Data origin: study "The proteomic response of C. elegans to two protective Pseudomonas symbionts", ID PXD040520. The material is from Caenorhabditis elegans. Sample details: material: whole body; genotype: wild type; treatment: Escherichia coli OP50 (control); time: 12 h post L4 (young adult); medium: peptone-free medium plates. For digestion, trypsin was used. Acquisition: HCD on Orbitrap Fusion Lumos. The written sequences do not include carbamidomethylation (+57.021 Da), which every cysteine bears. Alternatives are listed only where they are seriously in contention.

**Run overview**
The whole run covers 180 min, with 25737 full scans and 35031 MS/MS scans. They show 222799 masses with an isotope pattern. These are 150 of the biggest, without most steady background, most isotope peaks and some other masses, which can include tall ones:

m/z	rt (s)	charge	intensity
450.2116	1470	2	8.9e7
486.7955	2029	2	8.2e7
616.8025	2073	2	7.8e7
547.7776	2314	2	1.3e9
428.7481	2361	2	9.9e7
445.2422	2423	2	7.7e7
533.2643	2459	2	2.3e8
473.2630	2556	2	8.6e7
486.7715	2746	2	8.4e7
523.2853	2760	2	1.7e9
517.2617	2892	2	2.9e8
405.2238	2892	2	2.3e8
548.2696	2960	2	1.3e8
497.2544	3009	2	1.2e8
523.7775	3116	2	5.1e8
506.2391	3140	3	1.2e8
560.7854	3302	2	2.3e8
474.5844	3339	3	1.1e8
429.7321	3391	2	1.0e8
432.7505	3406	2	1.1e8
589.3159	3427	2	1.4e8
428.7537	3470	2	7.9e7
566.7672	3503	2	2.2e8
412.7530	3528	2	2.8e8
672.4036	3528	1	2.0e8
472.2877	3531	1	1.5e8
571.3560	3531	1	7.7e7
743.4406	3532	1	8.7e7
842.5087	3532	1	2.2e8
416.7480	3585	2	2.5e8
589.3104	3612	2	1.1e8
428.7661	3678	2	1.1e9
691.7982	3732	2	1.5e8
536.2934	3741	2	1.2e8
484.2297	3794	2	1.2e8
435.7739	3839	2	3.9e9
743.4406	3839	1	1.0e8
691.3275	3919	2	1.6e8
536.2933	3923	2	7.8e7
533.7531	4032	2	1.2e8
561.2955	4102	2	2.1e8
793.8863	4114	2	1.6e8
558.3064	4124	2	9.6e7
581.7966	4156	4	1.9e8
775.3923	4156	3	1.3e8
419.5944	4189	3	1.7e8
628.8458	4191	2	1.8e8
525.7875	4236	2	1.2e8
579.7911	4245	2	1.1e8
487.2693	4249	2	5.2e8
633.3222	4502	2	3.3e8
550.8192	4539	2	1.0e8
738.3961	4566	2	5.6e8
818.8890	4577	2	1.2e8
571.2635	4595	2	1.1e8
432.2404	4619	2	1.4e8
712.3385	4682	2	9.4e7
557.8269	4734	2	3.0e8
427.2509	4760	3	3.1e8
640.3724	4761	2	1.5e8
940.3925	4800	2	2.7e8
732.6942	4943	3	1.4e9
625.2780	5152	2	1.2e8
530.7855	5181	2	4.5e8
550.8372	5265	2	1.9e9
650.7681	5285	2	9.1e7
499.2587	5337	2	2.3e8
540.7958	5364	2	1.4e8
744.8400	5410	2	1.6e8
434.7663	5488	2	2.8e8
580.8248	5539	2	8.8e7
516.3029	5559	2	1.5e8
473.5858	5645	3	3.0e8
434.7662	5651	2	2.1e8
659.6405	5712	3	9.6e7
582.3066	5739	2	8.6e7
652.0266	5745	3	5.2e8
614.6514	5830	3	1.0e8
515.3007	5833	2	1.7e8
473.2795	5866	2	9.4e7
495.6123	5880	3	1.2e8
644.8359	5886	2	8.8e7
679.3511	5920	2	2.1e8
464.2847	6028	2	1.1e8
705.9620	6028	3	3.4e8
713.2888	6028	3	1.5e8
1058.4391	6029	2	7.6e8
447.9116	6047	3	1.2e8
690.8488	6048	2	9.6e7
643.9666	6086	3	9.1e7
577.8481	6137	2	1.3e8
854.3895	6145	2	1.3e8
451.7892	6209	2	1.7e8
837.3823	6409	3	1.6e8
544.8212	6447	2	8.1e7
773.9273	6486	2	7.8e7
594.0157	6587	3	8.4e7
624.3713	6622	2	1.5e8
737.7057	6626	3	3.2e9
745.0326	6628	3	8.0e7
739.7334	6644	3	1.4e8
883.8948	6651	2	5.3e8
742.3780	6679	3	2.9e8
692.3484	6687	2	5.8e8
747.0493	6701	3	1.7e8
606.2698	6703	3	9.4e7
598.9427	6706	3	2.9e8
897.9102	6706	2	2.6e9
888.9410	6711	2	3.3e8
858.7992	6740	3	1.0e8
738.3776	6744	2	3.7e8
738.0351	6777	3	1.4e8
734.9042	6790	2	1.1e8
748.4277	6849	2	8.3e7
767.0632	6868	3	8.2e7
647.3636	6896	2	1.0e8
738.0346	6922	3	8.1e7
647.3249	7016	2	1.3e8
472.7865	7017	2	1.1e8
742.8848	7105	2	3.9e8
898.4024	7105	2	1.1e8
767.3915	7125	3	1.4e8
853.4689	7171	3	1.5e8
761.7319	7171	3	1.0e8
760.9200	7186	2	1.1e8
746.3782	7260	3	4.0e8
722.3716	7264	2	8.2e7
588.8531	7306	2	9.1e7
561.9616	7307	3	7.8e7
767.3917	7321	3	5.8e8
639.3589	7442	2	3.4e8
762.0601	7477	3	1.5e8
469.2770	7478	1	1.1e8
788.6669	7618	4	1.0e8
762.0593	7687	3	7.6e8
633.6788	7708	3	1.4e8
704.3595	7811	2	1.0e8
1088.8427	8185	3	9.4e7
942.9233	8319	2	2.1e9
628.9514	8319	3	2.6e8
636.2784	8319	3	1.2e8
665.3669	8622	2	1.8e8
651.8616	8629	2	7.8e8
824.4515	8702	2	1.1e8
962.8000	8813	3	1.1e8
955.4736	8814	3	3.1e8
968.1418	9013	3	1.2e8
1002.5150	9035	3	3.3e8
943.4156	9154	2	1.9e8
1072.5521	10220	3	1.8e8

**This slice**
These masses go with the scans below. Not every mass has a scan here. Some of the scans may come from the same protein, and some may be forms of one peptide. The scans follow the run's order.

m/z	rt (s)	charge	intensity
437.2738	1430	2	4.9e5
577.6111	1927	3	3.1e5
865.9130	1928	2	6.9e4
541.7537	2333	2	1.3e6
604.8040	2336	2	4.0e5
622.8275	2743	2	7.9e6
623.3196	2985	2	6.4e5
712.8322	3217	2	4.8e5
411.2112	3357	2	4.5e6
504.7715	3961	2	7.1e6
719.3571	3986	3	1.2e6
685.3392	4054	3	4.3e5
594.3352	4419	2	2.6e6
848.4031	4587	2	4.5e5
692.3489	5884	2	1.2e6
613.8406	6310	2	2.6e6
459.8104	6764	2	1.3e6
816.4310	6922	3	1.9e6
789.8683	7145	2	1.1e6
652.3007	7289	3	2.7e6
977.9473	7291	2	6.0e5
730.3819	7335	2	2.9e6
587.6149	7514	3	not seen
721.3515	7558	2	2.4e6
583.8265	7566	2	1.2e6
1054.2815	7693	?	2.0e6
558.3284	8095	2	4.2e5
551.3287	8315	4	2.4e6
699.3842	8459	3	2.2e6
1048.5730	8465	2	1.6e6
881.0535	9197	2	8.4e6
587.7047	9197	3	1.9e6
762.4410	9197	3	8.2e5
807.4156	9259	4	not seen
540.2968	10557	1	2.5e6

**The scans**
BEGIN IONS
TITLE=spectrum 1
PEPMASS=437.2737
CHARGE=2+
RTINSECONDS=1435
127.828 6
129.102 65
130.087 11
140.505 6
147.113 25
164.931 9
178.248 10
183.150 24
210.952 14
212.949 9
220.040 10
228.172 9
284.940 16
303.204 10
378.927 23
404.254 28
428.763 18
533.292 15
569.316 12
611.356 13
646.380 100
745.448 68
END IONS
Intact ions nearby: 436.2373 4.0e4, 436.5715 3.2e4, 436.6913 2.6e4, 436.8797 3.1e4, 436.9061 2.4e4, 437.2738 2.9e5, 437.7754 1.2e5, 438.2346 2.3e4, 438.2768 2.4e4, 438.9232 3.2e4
Identified fragments:
y1 +K	147.113
y3 +GV	303.204
y4 +T	404.254
y5 +E	533.292
y6 +I	646.380
y7 +V	745.448
b2 +KV	228.172
y1-H2O	129.102
y1-NH3	130.087
parent-NH3++	428.763
Putative peptide: KVIETGVK
Est. probability: 99%
Source protein: CSD domain-containing protein (cey-4, G5EDV3)

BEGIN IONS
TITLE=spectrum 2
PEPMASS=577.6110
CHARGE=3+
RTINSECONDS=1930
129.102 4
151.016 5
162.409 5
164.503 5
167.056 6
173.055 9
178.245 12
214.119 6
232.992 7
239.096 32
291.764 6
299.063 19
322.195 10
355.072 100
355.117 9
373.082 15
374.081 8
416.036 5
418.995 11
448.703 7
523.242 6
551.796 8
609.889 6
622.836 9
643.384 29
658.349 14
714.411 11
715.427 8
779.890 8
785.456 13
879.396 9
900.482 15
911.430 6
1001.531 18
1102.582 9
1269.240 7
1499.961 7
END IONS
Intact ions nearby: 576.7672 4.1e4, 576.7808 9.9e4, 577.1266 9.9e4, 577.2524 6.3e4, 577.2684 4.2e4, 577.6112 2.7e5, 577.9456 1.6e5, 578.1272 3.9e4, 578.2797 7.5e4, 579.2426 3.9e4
Identified fragments:
y6	643.384
y6++	322.195
y7 +A	714.411
y8 +A	785.456
y9 +D	900.482
y10 +T	1001.531
y11 +T	1102.582
y11++	551.796
y13++ +AA	622.836
y14++ +A	658.349
y17++ +GDA	779.890
b2 +GD	173.055
y1-H2O	129.102
int AAA	214.119
Putative peptide: GDGDAAAATTDAAPAAEKK
Est. probability: 99%
Source protein: CSD domain-containing protein (cey-4, G5EDV3)

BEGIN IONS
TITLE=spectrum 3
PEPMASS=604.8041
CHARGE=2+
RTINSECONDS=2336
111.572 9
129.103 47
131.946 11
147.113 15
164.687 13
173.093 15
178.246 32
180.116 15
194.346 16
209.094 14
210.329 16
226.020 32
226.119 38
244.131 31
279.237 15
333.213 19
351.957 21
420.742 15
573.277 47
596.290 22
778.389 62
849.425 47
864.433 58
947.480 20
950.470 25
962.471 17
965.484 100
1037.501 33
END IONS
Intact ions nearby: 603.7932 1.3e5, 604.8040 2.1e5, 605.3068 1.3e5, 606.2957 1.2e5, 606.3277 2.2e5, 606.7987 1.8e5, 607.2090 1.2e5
Identified fragments:
y1 +K	147.113
y3 +SV	333.213
y8	864.433
y9 +T	965.484
b2 +DK	244.131
y1-H2O	129.103
y9-H2O	947.480
b2-H2O	226.119
parent-NH3++	596.290
Putative peptide: DKTSDTLDSVK
Est. probability: 85%
Source protein: Plant Late Embryo Abundant (LEA) related (lea-1, H2FLL1)

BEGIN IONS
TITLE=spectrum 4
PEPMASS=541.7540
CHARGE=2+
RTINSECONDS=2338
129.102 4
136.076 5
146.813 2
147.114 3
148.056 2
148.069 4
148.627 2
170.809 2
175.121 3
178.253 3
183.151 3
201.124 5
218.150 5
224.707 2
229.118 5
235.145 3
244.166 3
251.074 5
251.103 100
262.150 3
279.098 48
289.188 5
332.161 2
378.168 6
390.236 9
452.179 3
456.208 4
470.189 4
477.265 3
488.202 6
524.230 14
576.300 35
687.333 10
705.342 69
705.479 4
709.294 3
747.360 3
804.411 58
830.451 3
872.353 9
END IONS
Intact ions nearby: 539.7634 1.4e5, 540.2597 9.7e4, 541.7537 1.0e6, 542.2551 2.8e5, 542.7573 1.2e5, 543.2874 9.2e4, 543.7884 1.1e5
Identified fragments:
y1 +K	147.114
y3 +KD	390.236
y5 +DA	576.300
y6 +E	705.342
y7 +V	804.411
b2 +DY	279.098
b3 +V	378.168
y1-H2O	129.102
y6-H2O	687.333
a2	251.103
int VE-CO	201.124
int VE	229.118
immonium Y	136.076
Putative peptide: DYVEDAKDK
Est. probability: 99%
Source protein: Plant Late Embryo Abundant (LEA) related (lea-1, H2FLL1)

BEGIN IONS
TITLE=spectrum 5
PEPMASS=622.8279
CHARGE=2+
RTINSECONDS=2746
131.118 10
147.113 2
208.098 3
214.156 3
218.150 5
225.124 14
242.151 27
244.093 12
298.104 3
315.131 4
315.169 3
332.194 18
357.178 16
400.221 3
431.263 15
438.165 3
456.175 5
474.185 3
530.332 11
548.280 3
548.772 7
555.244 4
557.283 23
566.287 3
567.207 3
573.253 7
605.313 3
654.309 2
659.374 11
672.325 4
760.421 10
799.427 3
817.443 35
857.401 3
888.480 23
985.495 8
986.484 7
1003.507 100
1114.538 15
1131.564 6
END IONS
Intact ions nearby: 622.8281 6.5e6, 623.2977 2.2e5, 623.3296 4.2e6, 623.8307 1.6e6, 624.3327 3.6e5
Identified fragments:
y1 +K	147.113
y2 +A	218.150
y3 +N	332.194
y4 +V	431.263
y5 +V	530.332
y6 +E	659.374
y7 +T	760.421
y8 +G	817.443
y9 +A	888.480
y10 +D	1003.507
y11 +Q	1131.564
y11++	566.287
b2 +IQ	242.151
b3 +D	357.178
y3-NH3	315.169
y8-H2O	799.427
y8-H2O++	400.221
y10-H2O	985.495
y10-NH3	986.484
y11-NH3	1114.538
y11-H2O++	557.283
b2-NH3	225.124
a2	214.156
int QD	244.093
int QDA	315.131
Putative peptide: IQDAGTEVVNAK
Est. probability: 99%
Source protein: Malate dehydrogenase, mitochondrial (mdh-2, O02640)

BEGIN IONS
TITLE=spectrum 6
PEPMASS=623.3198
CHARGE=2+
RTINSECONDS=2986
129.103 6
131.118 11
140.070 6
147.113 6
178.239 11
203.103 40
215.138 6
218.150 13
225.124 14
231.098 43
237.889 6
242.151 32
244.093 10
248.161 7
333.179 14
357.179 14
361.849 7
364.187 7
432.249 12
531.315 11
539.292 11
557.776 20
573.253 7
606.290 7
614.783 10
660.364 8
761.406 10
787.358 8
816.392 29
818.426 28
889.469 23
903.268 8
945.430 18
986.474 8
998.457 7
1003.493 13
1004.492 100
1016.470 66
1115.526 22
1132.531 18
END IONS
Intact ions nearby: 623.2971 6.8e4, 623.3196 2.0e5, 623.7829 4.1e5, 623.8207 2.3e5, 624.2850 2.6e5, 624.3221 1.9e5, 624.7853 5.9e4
Compared with scan 5, this peptide measures about 0.98 Da heavier. Recurring here: that scan's b2, b3, y1 and y2. Moved by the same mass: that scan's y3 to 333.179, y4 to 432.249, y5 to 531.315, y6 to 660.364, y7 to 761.406.
Identified fragments:
y1 +K	147.113
y2 +A	218.150
y3 +N(deam)	333.179
y4 +V	432.249
y5 +V	531.315
y6 +E	660.364
y7 +T	761.406
y8 +G	818.426
y9 +A	889.469
y10 +D	1004.492
b2 +IQ	242.151
b3 +D	357.179
y1-H2O	129.103
y10-H2O	986.474
y11-NH3	1115.526
y11-H2O++	557.776
b2-NH3	225.124
int TE-CO	203.103
int TE	231.098
int QD	244.093
Putative peptide: IQDAGTEVVN(deam)AK
Est. probability: 99%
Source protein: Malate dehydrogenase, mitochondrial (mdh-2, O02640)

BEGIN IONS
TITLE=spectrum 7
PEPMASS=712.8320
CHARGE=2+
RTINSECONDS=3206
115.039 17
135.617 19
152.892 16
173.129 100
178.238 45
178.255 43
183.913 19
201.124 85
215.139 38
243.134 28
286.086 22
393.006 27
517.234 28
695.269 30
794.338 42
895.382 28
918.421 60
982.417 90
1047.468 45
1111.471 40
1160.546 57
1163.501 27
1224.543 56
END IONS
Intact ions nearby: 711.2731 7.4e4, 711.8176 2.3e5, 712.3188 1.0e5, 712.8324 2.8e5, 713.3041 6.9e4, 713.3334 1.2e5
Identified fragments:
y6	695.269
y7 +V	794.338
y8 +T	895.382
y9 +S	982.417
y10 +E	1111.471
y11 +L	1224.543
b2 +TV	201.124
y9-CH4SO	918.421
y10-CH4SO	1047.468
y11-CH4SO	1160.546
a2	173.129
int LE-CO	215.139
int LE	243.134
Putative peptide: TVLESTVNDDGM(ox)K
Est. probability: 99%
Source protein: Arrestin C-terminal-like domain-containing protein (arrd-25, Q17624)

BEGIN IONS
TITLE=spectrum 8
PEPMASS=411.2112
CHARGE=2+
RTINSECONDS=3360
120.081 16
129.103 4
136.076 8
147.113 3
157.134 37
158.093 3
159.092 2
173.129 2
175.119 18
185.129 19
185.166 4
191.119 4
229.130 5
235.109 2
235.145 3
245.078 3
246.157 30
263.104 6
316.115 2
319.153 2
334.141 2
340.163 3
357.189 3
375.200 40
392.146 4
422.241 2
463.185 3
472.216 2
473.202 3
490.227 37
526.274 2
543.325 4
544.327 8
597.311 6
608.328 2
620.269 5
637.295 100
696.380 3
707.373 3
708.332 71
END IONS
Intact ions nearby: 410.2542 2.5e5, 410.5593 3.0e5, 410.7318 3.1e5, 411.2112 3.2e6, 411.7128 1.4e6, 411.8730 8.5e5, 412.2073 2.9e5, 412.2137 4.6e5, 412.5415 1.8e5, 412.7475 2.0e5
Identified fragments:
y1 +R	175.119
y2 +A	246.157
y3 +E	375.200
y4 +D	490.227
y5 +F	637.295
y5++	319.153
y6 +A	708.332
b2 +LA	185.129
y1-NH3	158.093
y2-NH3	229.130
y3-H2O	357.189
y4-H2O	472.216
y4-NH3	473.202
y5-NH3	620.269
a2	157.134
int FD-CO	235.109
int DE	245.078
int FD	263.104
int DEA	316.115
int AFD	334.141
int FDE	392.146
int AFDE	463.185
immonium F	120.081
Putative peptide: LAFDEAR
Est. probability: 99%
Source protein: Chondroitin proteoglycan 1 (cpg-1, Q17802)

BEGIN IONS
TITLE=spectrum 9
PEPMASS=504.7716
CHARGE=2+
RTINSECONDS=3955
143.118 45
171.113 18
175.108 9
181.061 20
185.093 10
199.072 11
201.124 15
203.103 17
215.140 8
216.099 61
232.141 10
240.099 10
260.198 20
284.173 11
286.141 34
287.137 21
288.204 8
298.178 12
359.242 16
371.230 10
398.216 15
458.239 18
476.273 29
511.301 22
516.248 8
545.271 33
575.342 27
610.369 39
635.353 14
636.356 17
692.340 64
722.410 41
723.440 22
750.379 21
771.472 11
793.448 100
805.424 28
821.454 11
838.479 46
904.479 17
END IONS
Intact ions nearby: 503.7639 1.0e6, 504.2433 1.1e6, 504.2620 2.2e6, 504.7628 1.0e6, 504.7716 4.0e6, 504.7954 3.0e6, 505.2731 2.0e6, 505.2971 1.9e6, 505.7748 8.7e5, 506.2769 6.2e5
Identified fragments:
y2 +LK	260.198
y4 +SE	476.273
y5 +V	575.342
y6 +F	722.410
y7 +A	793.448
b2 +SQ	216.099
b3 +A	287.137
y3-H2O	371.230
y8-NH3	904.479
b2-NH3	199.072
b5-NH3	516.248
Putative peptide: SQAFVSELK
Est. probability: 99%
Source protein: Malate dehydrogenase, mitochondrial (mdh-2, O02640)
Apparently also in the isolation window: GIDIVLNHK (2+), giving b2 171.113, y2 284.173, b3 286.141, y3 398.216, y4 511.301, y5 610.369, y7 838.479

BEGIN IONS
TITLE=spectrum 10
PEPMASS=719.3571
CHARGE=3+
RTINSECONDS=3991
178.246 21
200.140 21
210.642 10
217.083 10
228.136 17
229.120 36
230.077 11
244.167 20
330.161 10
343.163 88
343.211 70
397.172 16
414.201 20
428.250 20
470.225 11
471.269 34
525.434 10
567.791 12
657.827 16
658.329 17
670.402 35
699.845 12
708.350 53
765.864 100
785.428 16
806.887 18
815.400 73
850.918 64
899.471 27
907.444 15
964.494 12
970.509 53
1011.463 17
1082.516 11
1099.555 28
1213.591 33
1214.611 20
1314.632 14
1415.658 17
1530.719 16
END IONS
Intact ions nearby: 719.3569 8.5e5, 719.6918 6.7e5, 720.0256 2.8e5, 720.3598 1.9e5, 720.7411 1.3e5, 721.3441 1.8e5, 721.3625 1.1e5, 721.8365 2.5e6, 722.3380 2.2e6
Identified fragments:
y3 +PAR	343.211
y4 +Q	471.269
y6 +AK	670.402
y7 +D	785.428
y8 +N	899.471
y9 +A	970.509
y10 +E	1099.555
y11 +N	1213.591
y12++ +T	657.827
y13++ +T	708.350
y14 +D	1530.719
y14++	765.864
y15++ +V	815.400
y16++ +A	850.918
b2 +LD	229.120
b3 +N	343.163
b17++	907.444
y15-NH3++	806.887
int AK	200.140
int DT	217.083
int NL	228.136
int DN	230.077
int DNLA	414.201
y12++ iso1	658.329
Putative peptide: LDNLAVDTTNEANDAKQPAR
Est. probability: 99%
Source protein: CSD domain-containing protein (cey-4, G5EDV3)

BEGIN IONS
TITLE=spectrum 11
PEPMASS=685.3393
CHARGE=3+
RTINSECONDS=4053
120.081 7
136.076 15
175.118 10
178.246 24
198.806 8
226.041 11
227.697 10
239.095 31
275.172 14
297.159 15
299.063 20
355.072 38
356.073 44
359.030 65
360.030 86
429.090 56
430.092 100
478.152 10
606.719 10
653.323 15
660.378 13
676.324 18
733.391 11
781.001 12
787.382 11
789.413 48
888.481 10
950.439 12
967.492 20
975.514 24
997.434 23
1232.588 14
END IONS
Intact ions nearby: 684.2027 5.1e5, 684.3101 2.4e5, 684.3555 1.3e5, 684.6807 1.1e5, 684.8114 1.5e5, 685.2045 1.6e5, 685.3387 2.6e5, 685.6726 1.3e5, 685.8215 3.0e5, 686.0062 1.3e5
Identified fragments:
y3 +GAK	275.172
y8	789.413
y9 +V	888.481
y10 +S	975.514
immonium Y	136.076
Putative peptide: VKDTANSAYESVENTAVGAK
Est. probability: 90%
Source protein: Plant Late Embryo Abundant (LEA) related (lea-1, H2FLL1)

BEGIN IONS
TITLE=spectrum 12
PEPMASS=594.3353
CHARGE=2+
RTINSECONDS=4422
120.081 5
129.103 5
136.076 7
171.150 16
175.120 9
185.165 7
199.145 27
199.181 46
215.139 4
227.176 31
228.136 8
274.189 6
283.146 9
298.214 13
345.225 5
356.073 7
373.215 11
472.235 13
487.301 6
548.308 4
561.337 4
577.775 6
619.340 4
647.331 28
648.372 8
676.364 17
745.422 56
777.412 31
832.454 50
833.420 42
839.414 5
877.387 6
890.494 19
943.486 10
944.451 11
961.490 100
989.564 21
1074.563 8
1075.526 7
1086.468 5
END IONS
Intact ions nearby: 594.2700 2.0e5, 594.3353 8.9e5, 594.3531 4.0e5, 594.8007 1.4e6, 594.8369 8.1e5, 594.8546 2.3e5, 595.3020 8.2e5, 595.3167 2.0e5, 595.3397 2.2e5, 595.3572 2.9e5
Identified fragments:
y1 +R	175.120
y5	561.337
y6 +S	648.372
y7 +P	745.422
y7++	373.215
y8 +S	832.454
y9 +E	961.490
b2 +LL	227.176
y9-H2O	943.486
a2	199.181
int TL	215.139
Putative peptide: LLESPSTATLR
Est. probability: 99%
Source protein: Arrestin C-terminal-like domain-containing protein (arrd-25, Q17624)

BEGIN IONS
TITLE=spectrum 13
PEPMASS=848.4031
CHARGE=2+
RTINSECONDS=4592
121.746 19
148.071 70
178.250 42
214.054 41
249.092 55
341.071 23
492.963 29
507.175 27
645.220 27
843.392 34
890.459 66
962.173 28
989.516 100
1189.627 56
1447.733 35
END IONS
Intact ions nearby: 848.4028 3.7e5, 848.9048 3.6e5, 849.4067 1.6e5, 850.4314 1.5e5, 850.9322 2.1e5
Identified fragments:
y8	890.459
y9 +V	989.516
y11 +TV	1189.627
y13 +EE	1447.733
b2 +TM(ox)	249.092
b4 +EE	507.175
Putative peptide: TM(ox)EETVVETEGEVVK
Est. probability: 90%
Source protein: Arrestin C-terminal-like domain-containing protein (arrd-25, Q17624)

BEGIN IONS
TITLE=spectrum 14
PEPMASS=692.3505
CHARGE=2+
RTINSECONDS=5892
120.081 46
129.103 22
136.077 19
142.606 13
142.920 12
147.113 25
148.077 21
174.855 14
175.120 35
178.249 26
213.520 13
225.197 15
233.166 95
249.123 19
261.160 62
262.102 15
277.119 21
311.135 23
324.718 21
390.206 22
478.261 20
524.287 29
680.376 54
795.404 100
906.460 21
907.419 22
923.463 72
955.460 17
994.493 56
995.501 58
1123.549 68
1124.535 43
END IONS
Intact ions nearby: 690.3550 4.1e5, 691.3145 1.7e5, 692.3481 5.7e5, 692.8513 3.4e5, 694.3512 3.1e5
Identified fragments:
y1 +R	175.120
y4 +YSV	524.287
y6 +GV	680.376
y7 +N(deam)	795.404
y8 +Q	923.463
y9 +A	994.493
y10 +E	1123.549
b2 +LF	261.160
b3 +E	390.206
a2	233.166
int FE-CO	249.123
int FE	277.119
immonium F	120.081
immonium Y	136.077
y9 iso1	995.501
Putative peptide: LFEAQN(deam)GVYSVR
Est. probability: 99%
Source protein: ER membrane protein complex subunit 10 (CELE_Y43F8C.7, Q9XWP1)

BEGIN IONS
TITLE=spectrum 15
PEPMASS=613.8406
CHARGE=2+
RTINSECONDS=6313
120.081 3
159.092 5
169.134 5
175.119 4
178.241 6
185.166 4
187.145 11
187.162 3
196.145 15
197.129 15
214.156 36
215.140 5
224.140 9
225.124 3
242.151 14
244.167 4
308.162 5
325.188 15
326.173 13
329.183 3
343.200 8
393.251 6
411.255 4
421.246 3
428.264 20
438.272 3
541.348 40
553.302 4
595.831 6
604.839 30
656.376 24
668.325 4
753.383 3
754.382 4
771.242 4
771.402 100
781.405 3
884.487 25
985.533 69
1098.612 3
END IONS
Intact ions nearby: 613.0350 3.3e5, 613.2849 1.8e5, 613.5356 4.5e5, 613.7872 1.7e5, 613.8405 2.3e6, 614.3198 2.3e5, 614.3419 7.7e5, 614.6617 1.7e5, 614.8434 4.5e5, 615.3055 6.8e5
Identified fragments: none
Putative peptide: none found

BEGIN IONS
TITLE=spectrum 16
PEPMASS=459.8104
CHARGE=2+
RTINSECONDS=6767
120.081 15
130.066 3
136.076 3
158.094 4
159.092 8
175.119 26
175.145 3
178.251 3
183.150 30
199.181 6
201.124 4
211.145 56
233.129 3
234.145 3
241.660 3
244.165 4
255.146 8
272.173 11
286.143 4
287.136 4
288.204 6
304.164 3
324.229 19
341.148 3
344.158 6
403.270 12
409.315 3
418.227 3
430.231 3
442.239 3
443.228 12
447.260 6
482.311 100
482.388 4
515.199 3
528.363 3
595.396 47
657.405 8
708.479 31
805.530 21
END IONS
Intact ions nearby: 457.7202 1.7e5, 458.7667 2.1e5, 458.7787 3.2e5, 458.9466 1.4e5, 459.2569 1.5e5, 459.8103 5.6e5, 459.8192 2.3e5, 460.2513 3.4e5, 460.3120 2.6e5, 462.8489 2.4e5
Identified fragments:
y1 +R	175.119
y2 +P	272.173
y4 +PL	482.311
y4++	241.660
y5 +I	595.396
y6 +I	708.479
y7 +P	805.530
y7++	403.270
b2 +IP	211.145
b3 +I	324.229
y1-NH3	158.094
y2-NH3	255.146
a2	183.150
Putative peptide: IPIIPLPR
Est. probability: 99%
Source protein: Ground-like domain-containing protein (grl-15, Q9XW83)

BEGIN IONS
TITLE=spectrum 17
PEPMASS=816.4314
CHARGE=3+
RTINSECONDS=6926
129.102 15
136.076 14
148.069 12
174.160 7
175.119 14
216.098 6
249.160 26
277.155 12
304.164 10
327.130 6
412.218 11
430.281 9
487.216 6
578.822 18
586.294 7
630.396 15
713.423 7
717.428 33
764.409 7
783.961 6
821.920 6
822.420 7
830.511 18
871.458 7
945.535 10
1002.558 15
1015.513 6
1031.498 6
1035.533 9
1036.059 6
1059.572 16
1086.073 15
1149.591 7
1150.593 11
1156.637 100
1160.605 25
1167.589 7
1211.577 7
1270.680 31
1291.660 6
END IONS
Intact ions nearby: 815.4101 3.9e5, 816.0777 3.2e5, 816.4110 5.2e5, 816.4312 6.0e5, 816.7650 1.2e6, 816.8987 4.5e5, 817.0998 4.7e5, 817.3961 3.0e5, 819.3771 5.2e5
Identified fragments:
y1 +R	175.119
y4 +ALA	430.281
y6 +SL	630.396
y7 +S	717.428
y8 +I	830.511
y9 +D	945.535
y10 +G	1002.558
y11 +G	1059.572
y12 +P	1156.637
y12++	578.822
y13 +N	1270.680
y15++ +EK	764.409
y16++ +D	821.920
y17++ +V	871.458
y20++ +NTL	1035.533
y21++ +T	1086.073
y22++ +Y	1167.589
b2 +LY	277.155
b11	1291.660
b9-H2O	1031.498
b10-NH3	1160.605
a2	249.160
int TN	216.098
int PGGD	327.130
int DEKN	487.216
immonium Y	136.076
y16++ iso1	822.420
Putative peptide: LYTNTLVDEKNPGGDISSLALAR
Est. probability: 99%
Source protein: Integrin alpha pat-2 (pat-2, P34446)

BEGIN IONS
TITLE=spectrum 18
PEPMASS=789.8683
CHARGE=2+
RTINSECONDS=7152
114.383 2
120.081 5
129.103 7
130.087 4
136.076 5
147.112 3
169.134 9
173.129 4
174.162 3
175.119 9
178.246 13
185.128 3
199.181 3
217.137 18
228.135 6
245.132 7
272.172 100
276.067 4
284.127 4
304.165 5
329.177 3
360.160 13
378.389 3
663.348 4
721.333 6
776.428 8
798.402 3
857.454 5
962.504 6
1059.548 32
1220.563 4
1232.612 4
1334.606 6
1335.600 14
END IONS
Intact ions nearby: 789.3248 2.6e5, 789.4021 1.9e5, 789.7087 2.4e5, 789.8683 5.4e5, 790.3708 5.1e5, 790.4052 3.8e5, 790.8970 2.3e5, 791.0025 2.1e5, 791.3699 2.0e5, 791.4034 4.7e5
Identified fragments:
y1 +R	175.119
y2 +P	272.172
y5 +IYD	663.348
y6 +L	776.428
y8 +AD	962.504
y9 +P	1059.548
y11 +DC	1334.606
b2 +IM	245.132
b3 +D	360.160
a2	217.137
int DC	276.067
immonium Y	136.076
Putative peptide: IMDCPADLIYDPR
Est. probability: 99%
Source protein: Chondroitin proteoglycan 1 (cpg-1, Q17802)

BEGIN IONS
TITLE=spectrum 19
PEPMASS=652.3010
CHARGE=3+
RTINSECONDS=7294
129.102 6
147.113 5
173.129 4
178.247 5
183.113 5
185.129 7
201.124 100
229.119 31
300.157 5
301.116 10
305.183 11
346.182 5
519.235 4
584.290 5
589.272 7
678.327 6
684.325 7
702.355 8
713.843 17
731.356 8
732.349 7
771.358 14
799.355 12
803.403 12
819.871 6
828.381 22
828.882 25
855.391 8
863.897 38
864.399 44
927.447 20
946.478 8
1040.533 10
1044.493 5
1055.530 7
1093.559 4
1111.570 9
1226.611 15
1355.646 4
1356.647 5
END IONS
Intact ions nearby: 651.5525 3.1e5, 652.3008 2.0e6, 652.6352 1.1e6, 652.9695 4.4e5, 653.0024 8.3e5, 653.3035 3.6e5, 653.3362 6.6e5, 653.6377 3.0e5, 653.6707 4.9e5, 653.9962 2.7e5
Identified fragments:
y1 +K	147.113
y3 +SA	305.183
y6 +TYD	684.325
y7 +D	799.355
y8 +K	927.447
y9 +I	1040.533
y10 +A	1111.570
y12 +ED	1355.646
y12++	678.327
y13++ +A	713.843
y14++ +D	771.358
y15++ +N	828.381
y16++ +A	863.897
b2 +DL	229.119
b3 +A	300.157
y1-H2O	129.102
y10-H2O	1093.559
y15-NH3++	819.871
y16-NH3++	855.391
a2	201.124
int LA	185.129
int AND	301.116
y15++ iso1	828.882
y16++ iso1	864.399
y12 iso1	1356.647
Putative peptide: DLANDAEDAIKDTYDSAK
Est. probability: 99%
Source protein: Plant Late Embryo Abundant (LEA) related (lea-1, H2FLL1)

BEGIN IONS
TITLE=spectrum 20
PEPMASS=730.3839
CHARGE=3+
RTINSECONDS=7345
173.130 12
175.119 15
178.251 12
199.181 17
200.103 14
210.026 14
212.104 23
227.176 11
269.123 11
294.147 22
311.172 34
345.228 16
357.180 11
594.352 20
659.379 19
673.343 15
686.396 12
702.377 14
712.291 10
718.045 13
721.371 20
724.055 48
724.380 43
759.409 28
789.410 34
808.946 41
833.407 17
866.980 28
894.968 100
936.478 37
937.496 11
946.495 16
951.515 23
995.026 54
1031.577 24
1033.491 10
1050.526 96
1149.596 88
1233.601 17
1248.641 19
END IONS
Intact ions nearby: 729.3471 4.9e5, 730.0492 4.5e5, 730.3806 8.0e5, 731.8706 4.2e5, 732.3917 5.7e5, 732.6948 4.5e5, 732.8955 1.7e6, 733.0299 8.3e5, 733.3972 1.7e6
Identified fragments:
y1 +R	175.119
y9	1031.577
y10++ +R	594.352
y12++ +TD	702.377
y13++ +N	759.409
y14++ +V	808.946
y16++ +GD	894.968
y17++ +I	951.515
y18++ +S	995.026
b2 +QA	200.103
b3-H2O	269.123
parent-H2O+++	724.055
parent-NH3+++	724.380
int II-CO	199.181
int II	227.176
Putative peptide: QASIGDVNTDRPGIFSIIER isolated at M+1
Est. probability: 90%
Source protein: Acyl-CoA-binding protein homolog 3 (acbp-3, Q20507)

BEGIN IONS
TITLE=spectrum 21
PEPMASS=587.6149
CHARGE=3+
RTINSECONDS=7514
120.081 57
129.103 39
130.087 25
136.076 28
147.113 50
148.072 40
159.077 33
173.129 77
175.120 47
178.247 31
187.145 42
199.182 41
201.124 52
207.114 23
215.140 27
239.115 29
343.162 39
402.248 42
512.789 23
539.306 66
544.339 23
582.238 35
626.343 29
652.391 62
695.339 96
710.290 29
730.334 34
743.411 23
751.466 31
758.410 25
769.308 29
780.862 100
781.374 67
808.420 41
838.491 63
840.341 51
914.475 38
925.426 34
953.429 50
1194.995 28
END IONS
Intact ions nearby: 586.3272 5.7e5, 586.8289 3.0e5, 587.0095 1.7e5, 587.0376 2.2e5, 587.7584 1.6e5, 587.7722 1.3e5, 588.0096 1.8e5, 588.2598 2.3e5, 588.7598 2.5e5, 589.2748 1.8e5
Identified fragments:
y1 +K	147.113
y7	695.339
y8 +L	808.420
y15++	730.334
y16++ +T	780.862
b2 +SL	201.124
b8	769.308
b9 +A	840.341
b10 +I	953.429
y1-H2O	129.103
y1-NH3	130.087
a2	173.129
a10	925.426
immonium Y	136.076
Putative peptide: SLTSDAGDAILGAYDAAK + a sodium ion in place of a proton (+21.982 Da) (site open)
Est. probability: 40%
Source protein: Plant Late Embryo Abundant (LEA) related (lea-1, H2FLL1), if the peptide is right

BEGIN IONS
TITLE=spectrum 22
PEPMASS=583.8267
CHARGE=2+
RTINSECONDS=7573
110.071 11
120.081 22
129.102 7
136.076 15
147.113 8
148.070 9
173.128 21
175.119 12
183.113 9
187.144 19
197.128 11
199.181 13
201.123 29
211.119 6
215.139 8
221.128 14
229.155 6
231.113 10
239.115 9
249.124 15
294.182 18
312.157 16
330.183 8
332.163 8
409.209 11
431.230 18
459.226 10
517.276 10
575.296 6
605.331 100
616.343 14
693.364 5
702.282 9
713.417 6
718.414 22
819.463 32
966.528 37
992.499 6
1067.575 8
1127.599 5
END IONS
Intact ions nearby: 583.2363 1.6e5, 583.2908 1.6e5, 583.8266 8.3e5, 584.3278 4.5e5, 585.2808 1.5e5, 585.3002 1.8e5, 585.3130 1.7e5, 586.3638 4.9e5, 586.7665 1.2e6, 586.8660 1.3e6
Identified fragments:
y1 +K	147.113
y2 +F	294.182
y3 +D	409.209
y5 +PV	605.331
y6 +I	718.414
y7 +T	819.463
y8 +F	966.528
y9 +T	1067.575
b2 +VT	201.123
y1-H2O	129.102
b2-H2O	183.113
b3-H2O	330.183
b4-H2O	431.230
a2	173.128
int TI-CO	187.144
int PV	197.128
int TI	215.139
int TF-CO	221.128
int TF-H2O	231.113
int TF	249.124
int PVD	312.157
int PVDF	459.226
immonium F	120.081
Putative peptide: VTFTIPVDFK
Est. probability: 99%
Source protein: Integrin alpha pat-2 (pat-2, P34446)

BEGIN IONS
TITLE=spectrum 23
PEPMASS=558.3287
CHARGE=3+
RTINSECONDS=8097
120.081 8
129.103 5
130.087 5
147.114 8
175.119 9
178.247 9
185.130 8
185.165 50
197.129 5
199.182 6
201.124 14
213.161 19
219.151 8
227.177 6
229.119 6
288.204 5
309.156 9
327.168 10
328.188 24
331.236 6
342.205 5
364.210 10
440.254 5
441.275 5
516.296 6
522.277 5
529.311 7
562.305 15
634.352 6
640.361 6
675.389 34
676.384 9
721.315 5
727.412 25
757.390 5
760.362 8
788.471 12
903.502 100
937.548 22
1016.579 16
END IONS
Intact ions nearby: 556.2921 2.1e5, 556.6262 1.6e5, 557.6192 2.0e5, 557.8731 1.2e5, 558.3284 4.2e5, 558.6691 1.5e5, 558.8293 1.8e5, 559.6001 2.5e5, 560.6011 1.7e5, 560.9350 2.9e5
Identified fragments: none
Putative peptide: not identified

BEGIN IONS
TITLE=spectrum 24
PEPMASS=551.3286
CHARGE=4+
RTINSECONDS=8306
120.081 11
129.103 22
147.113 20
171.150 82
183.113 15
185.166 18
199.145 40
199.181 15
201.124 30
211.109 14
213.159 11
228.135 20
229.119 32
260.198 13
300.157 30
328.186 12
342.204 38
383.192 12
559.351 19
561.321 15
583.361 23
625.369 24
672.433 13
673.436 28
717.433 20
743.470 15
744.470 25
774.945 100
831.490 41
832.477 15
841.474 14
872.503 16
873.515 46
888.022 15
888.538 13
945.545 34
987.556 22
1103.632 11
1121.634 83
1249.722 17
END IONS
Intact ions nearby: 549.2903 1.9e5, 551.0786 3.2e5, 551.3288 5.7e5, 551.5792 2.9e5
Identified fragments:
y1 +K	147.113
y5	583.361
y9+++	342.204
y10 +P	1121.634
y10++	561.321
y11 +K	1249.722
y11++	625.369
y13++ +AI	717.433
y14++ +D	774.945
y15++ +I	831.490
y16++ +L	888.022
y17++ +D	945.545
b2 +VV	199.145
y1-H2O	129.103
y10-H2O	1103.632
b14-H2O++	743.470
a2	171.150
int SL-H2O	183.113
int VL-CO	185.166
int SL	201.124
int VL	213.159
int LD	229.119
int IDA	300.157
int VLD	328.186
Putative peptide: VVLDLIDAIKPNVIDHSLVK isolated at M+1
Est. probability: 98%
Source protein: Calponin-homology (CH) domain-containing protein (plst-1, U4PBU8)

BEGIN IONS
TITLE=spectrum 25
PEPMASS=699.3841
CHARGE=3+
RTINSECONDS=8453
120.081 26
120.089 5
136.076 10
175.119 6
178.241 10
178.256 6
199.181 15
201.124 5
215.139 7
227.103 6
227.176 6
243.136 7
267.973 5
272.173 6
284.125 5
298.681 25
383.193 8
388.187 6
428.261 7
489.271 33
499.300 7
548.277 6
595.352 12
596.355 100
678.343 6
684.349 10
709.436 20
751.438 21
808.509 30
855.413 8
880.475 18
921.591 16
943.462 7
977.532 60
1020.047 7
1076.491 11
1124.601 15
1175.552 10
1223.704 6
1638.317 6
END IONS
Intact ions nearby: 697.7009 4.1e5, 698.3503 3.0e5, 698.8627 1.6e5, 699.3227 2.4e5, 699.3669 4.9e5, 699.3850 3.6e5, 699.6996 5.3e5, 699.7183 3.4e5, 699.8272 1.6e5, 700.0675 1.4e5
Identified fragments:
y1 +R	175.119
y2 +P	272.173
y4 +GV	428.261
y5 +A	499.300
y6 +P	596.355
y6++	298.681
y7 +I	709.436
y8 +V	808.509
y9 +I	921.591
b2 +EL	243.136
b5 +YAA	548.277
b10	1076.491
b11 +V	1175.552
y12-NH3++	595.352
b3-H2O	388.187
b9-H2O	943.462
a2	215.139
immonium Y	136.076
Putative peptide: ELYAAVENADVIVIPAGVPR
Est. probability: 99%
Source protein: Malate dehydrogenase, mitochondrial (mdh-2, O02640)

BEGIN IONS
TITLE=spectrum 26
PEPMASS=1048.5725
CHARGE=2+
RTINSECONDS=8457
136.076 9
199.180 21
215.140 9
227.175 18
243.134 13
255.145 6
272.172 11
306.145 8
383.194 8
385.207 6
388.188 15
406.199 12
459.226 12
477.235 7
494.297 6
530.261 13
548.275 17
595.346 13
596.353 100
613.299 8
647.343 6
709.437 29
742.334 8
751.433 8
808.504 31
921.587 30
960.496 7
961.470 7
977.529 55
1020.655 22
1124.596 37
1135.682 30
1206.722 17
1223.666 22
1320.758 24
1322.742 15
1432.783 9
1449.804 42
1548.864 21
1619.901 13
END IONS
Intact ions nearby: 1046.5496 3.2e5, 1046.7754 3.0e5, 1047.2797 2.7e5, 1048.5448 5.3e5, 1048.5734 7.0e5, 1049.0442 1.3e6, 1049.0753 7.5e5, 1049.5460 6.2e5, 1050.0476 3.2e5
Same neutral mass as scan 25, at another charge and at about the same time. Shared peaks include that scan's b2, b5, y2, y6, y7, y8 and y9.
Identified fragments:
y2 +PR	272.172
y6	596.353
y7 +I	709.437
y8 +V	808.504
y9 +I	921.587
y10 +V	1020.655
y11 +D	1135.682
y12 +A	1206.722
y13 +N	1320.758
y14 +E	1449.804
y15 +V	1548.864
y16 +A	1619.901
b2 +EL	243.134
b3 +Y	406.199
b4 +A	477.235
b5 +A	548.275
b6 +V	647.343
b9 +ENA	961.470
y2-NH3	255.145
y12-NH3++	595.346
y14-NH3	1432.783
b3-H2O	388.188
b4-H2O	459.226
b5-H2O	530.261
a2	215.140
int YAA	306.145
immonium Y	136.076
Putative peptide: ELYAAVENADVIVIPAGVPR
Est. probability: 99%
Source protein: Malate dehydrogenase, mitochondrial (mdh-2, O02640)

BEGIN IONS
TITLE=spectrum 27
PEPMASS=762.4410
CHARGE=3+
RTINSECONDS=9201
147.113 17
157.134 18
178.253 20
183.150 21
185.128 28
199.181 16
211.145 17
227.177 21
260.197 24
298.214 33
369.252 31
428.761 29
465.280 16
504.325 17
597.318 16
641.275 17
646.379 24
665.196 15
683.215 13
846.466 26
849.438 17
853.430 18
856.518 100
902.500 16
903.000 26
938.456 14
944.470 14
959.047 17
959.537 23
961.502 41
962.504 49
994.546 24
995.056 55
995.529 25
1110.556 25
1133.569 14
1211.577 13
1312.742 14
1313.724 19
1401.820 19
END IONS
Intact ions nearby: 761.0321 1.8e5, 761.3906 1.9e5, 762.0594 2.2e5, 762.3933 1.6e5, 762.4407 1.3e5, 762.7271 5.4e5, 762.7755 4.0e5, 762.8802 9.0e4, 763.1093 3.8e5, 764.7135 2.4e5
Identified fragments: none
Putative peptide: no peptide assigned

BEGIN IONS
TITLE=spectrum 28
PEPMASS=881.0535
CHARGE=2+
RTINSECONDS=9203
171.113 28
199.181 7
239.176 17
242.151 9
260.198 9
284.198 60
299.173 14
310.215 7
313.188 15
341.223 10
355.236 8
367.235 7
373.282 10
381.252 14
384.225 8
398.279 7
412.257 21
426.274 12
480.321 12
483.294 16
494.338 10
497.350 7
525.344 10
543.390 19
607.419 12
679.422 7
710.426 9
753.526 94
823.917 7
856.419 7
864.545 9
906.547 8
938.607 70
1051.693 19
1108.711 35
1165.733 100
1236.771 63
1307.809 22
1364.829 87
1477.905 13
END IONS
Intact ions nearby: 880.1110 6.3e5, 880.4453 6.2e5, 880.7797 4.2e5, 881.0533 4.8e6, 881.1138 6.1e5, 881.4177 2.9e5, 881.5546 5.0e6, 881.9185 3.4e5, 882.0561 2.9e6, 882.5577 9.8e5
Identified fragments:
y2 +LK	260.198
y3 +L	373.282
y5 +GL	543.390
y7 +PL	753.526
y9 +GQ	938.607
y10 +I	1051.693
y11 +G	1108.711
y12 +G	1165.733
y13 +A	1236.771
y14 +A	1307.809
y15 +G	1364.829
y16 +L	1477.905
b2 +VA	171.113
b3 +L	284.198
b6 +LGA	525.344
b9 +AGG	710.426
a6	497.350
int LGA	242.151
int IGQ	299.173
int LGAA	313.188
int ALLG	355.236
int PLGL	381.252
int PLGLL	494.338
int PLGLLL	607.419
Putative peptide: VALLGAAGGIGQPLGLLLK
Est. probability: 99%
Source protein: Malate dehydrogenase, mitochondrial (mdh-2, O02640)

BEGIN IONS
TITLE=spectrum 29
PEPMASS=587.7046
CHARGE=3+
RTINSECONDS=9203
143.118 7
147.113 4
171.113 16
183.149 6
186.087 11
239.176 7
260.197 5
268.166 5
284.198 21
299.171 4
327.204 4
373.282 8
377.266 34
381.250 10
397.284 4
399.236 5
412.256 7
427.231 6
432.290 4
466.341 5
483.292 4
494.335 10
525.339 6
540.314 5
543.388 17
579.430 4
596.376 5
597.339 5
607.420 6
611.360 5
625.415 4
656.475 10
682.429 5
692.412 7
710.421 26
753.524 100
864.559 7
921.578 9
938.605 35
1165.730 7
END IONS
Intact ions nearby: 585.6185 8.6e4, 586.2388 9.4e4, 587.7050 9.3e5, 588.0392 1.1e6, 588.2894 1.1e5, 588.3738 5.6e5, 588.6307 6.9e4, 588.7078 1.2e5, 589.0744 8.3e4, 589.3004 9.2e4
The same neutral mass as scan 28, in a different charge state and at about the same time. The peaks in common include that scan's b6, b9, y2, y3, y5, y7, y9 and y12.
Identified fragments:
y1 +K	147.113
y2 +L	260.197
y3 +L	373.282
y5 +GL	543.388
y6 +L	656.475
y7 +P	753.524
y7++	377.266
y9 +GQ	938.605
y12 +GGI	1165.730
b2 +VA	171.113
b3 +L	284.198
b4 +L	397.284
b6 +GA	525.339
b7 +A	596.376
b9 +GG	710.421
y8-NH3	864.559
y9-NH3	921.578
b9-H2O	692.412
a2	143.118
a9	682.429
int GQ	186.087
int PLG	268.166
int IGQ	299.171
int PLGL	381.250
int PLGLL	494.335
int PLGLLL	607.420
Putative peptide: VALLGAAGGIGQPLGLLLK
Est. probability: 99%
Source protein: Malate dehydrogenase, mitochondrial (mdh-2, O02640)

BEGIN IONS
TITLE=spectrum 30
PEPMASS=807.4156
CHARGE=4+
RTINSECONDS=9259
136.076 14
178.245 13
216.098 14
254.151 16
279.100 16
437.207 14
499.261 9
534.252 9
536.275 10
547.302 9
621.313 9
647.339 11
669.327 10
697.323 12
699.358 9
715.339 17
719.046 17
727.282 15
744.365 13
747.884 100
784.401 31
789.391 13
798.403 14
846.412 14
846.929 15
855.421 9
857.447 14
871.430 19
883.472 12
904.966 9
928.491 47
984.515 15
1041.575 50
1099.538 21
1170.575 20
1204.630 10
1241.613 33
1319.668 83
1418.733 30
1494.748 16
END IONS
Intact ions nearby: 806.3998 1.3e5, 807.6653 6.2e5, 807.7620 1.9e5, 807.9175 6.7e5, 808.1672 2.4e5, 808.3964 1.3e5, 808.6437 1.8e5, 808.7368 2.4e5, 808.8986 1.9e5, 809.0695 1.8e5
Identified fragments:
y5	534.252
y6 +I	647.339
y7 +H	784.401
y8 +S	871.430
y9 +L	984.515
y10 +D	1099.538
y11 +A	1170.575
y12 +A	1241.613
y12++	621.313
y14++ +GV	699.358
y15 +P	1494.748
y15++	747.884
y16++ +T	798.403
y17++ +N	855.421
y18++ +V	904.966
b4	437.207
b5 +V	536.275
b7 +AH	744.365
b8 +L	857.447
b9 +A	928.491
b10 +L	1041.575
b11 +Y	1204.630
b12 +D	1319.668
b13 +V	1418.733
y16-H2O++	789.391
y17-H2O++	846.412
y17-NH3++	846.929
int NT	216.098
int PGV	254.151
int YD	279.100
immonium Y	136.076
Putative peptide: (pyro)-QDPLVAHLALYDVVNTPGVAADLSHIDSNAK
Est. probability: 99%
Source protein: Malate dehydrogenase, mitochondrial (mdh-2, O02640)

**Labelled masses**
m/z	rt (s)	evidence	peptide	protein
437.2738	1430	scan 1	KVIETGVK	cey-4
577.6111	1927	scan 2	GDGDAAAATTDAAPAAEKK	cey-4
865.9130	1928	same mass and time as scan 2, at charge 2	GDGDAAAATTDAAPAAEKK	cey-4
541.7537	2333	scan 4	DYVEDAKDK	lea-1
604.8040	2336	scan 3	DKTSDTLDSVK	lea-1
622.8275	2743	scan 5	IQDAGTEVVNAK	mdh-2
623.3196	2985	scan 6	IQDAGTEVVN(deam)AK	mdh-2
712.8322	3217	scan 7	TVLESTVNDDGM(ox)K	arrd-25
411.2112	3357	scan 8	LAFDEAR	cpg-1
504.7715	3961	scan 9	SQAFVSELK	mdh-2
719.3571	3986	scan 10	LDNLAVDTTNEANDAKQPAR	cey-4
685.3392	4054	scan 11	VKDTANSAYESVENTAVGAK	lea-1
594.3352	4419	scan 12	LLESPSTATLR	arrd-25
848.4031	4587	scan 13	TM(ox)EETVVETEGEVVK	arrd-25
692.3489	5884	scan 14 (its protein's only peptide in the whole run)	LFEAQN(deam)GVYSVR	ER membrane protein complex subunit 10 (Q9XWP1) (rests on one peptide)
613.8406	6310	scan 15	not assigned	-
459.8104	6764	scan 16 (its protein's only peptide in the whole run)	IPIIPLPR	grl-15 (rests on one peptide)
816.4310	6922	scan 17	LYTNTLVDEKNPGGDISSLALAR	pat-2
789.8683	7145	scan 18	IMDCPADLIYDPR	cpg-1
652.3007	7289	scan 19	DLANDAEDAIKDTYDSAK	lea-1
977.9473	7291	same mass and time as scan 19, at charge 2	DLANDAEDAIKDTYDSAK	lea-1
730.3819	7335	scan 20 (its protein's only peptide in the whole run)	QASIGDVNTDRPGIFSIIER isolated at M+1	acbp-3 (rests on one peptide)
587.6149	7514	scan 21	SLTSDAGDAILGAYDAAK with a sodium ion in place of a proton (+21.982 Da); the site is not settled (only a guess)	lea-1, if the peptide is right
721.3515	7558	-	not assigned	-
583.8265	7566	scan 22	VTFTIPVDFK	pat-2
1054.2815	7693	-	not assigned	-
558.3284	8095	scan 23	not assigned	-
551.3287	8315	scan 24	VVLDLIDAIKPNVIDHSLVK isolated at M+1	plst-1
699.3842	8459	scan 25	ELYAAVENADVIVIPAGVPR	mdh-2
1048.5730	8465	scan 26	ELYAAVENADVIVIPAGVPR	mdh-2
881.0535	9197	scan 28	VALLGAAGGIGQPLGLLLK	mdh-2
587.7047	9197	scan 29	VALLGAAGGIGQPLGLLLK	mdh-2
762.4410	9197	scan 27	not assigned	-
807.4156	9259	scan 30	(pyro)-QDPLVAHLALYDVVNTPGVAADLSHIDSNAK	mdh-2
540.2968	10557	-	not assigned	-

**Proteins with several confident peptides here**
- Scans 1, 2 and 10: 3 peptides of CSD domain-containing protein (cey-4, G5EDV3). These scans cover residues 25-44, 83-90 and 249-267 of its 294 residues.
- Scans 3, 4, 11 and 19: 4 peptides of Plant Late Embryo Abundant (LEA) related (lea-1, H2FLL1). These scans cover residues 95-114, 877-887, 950-958 and 990-1007 of its 1397 residues. Scan 21 may belong here too.
- Scans 5, 6, 9, 25, 26, 28, 29 and 30: 5 peptides of Malate dehydrogenase, mitochondrial (mdh-2, O02640). These scans cover residues 31-80, 89-108, 181-189 and 234-245 of its 341 residues.
- Scans 7, 12 and 13: 3 peptides of Arrestin C-terminal-like domain-containing protein (arrd-25, Q17624). These scans cover residues 296-306 and 431-458 of its 584 residues.
- Scans 8 and 18: 2 peptides of Chondroitin proteoglycan 1 (cpg-1, Q17802). These scans cover residues 88-100 and 248-254 of its 584 residues.
- Scans 17 and 22: 2 peptides of Integrin alpha pat-2 (pat-2, P34446). These scans cover residues 790-799 and 1098-1120 of its 1226 residues.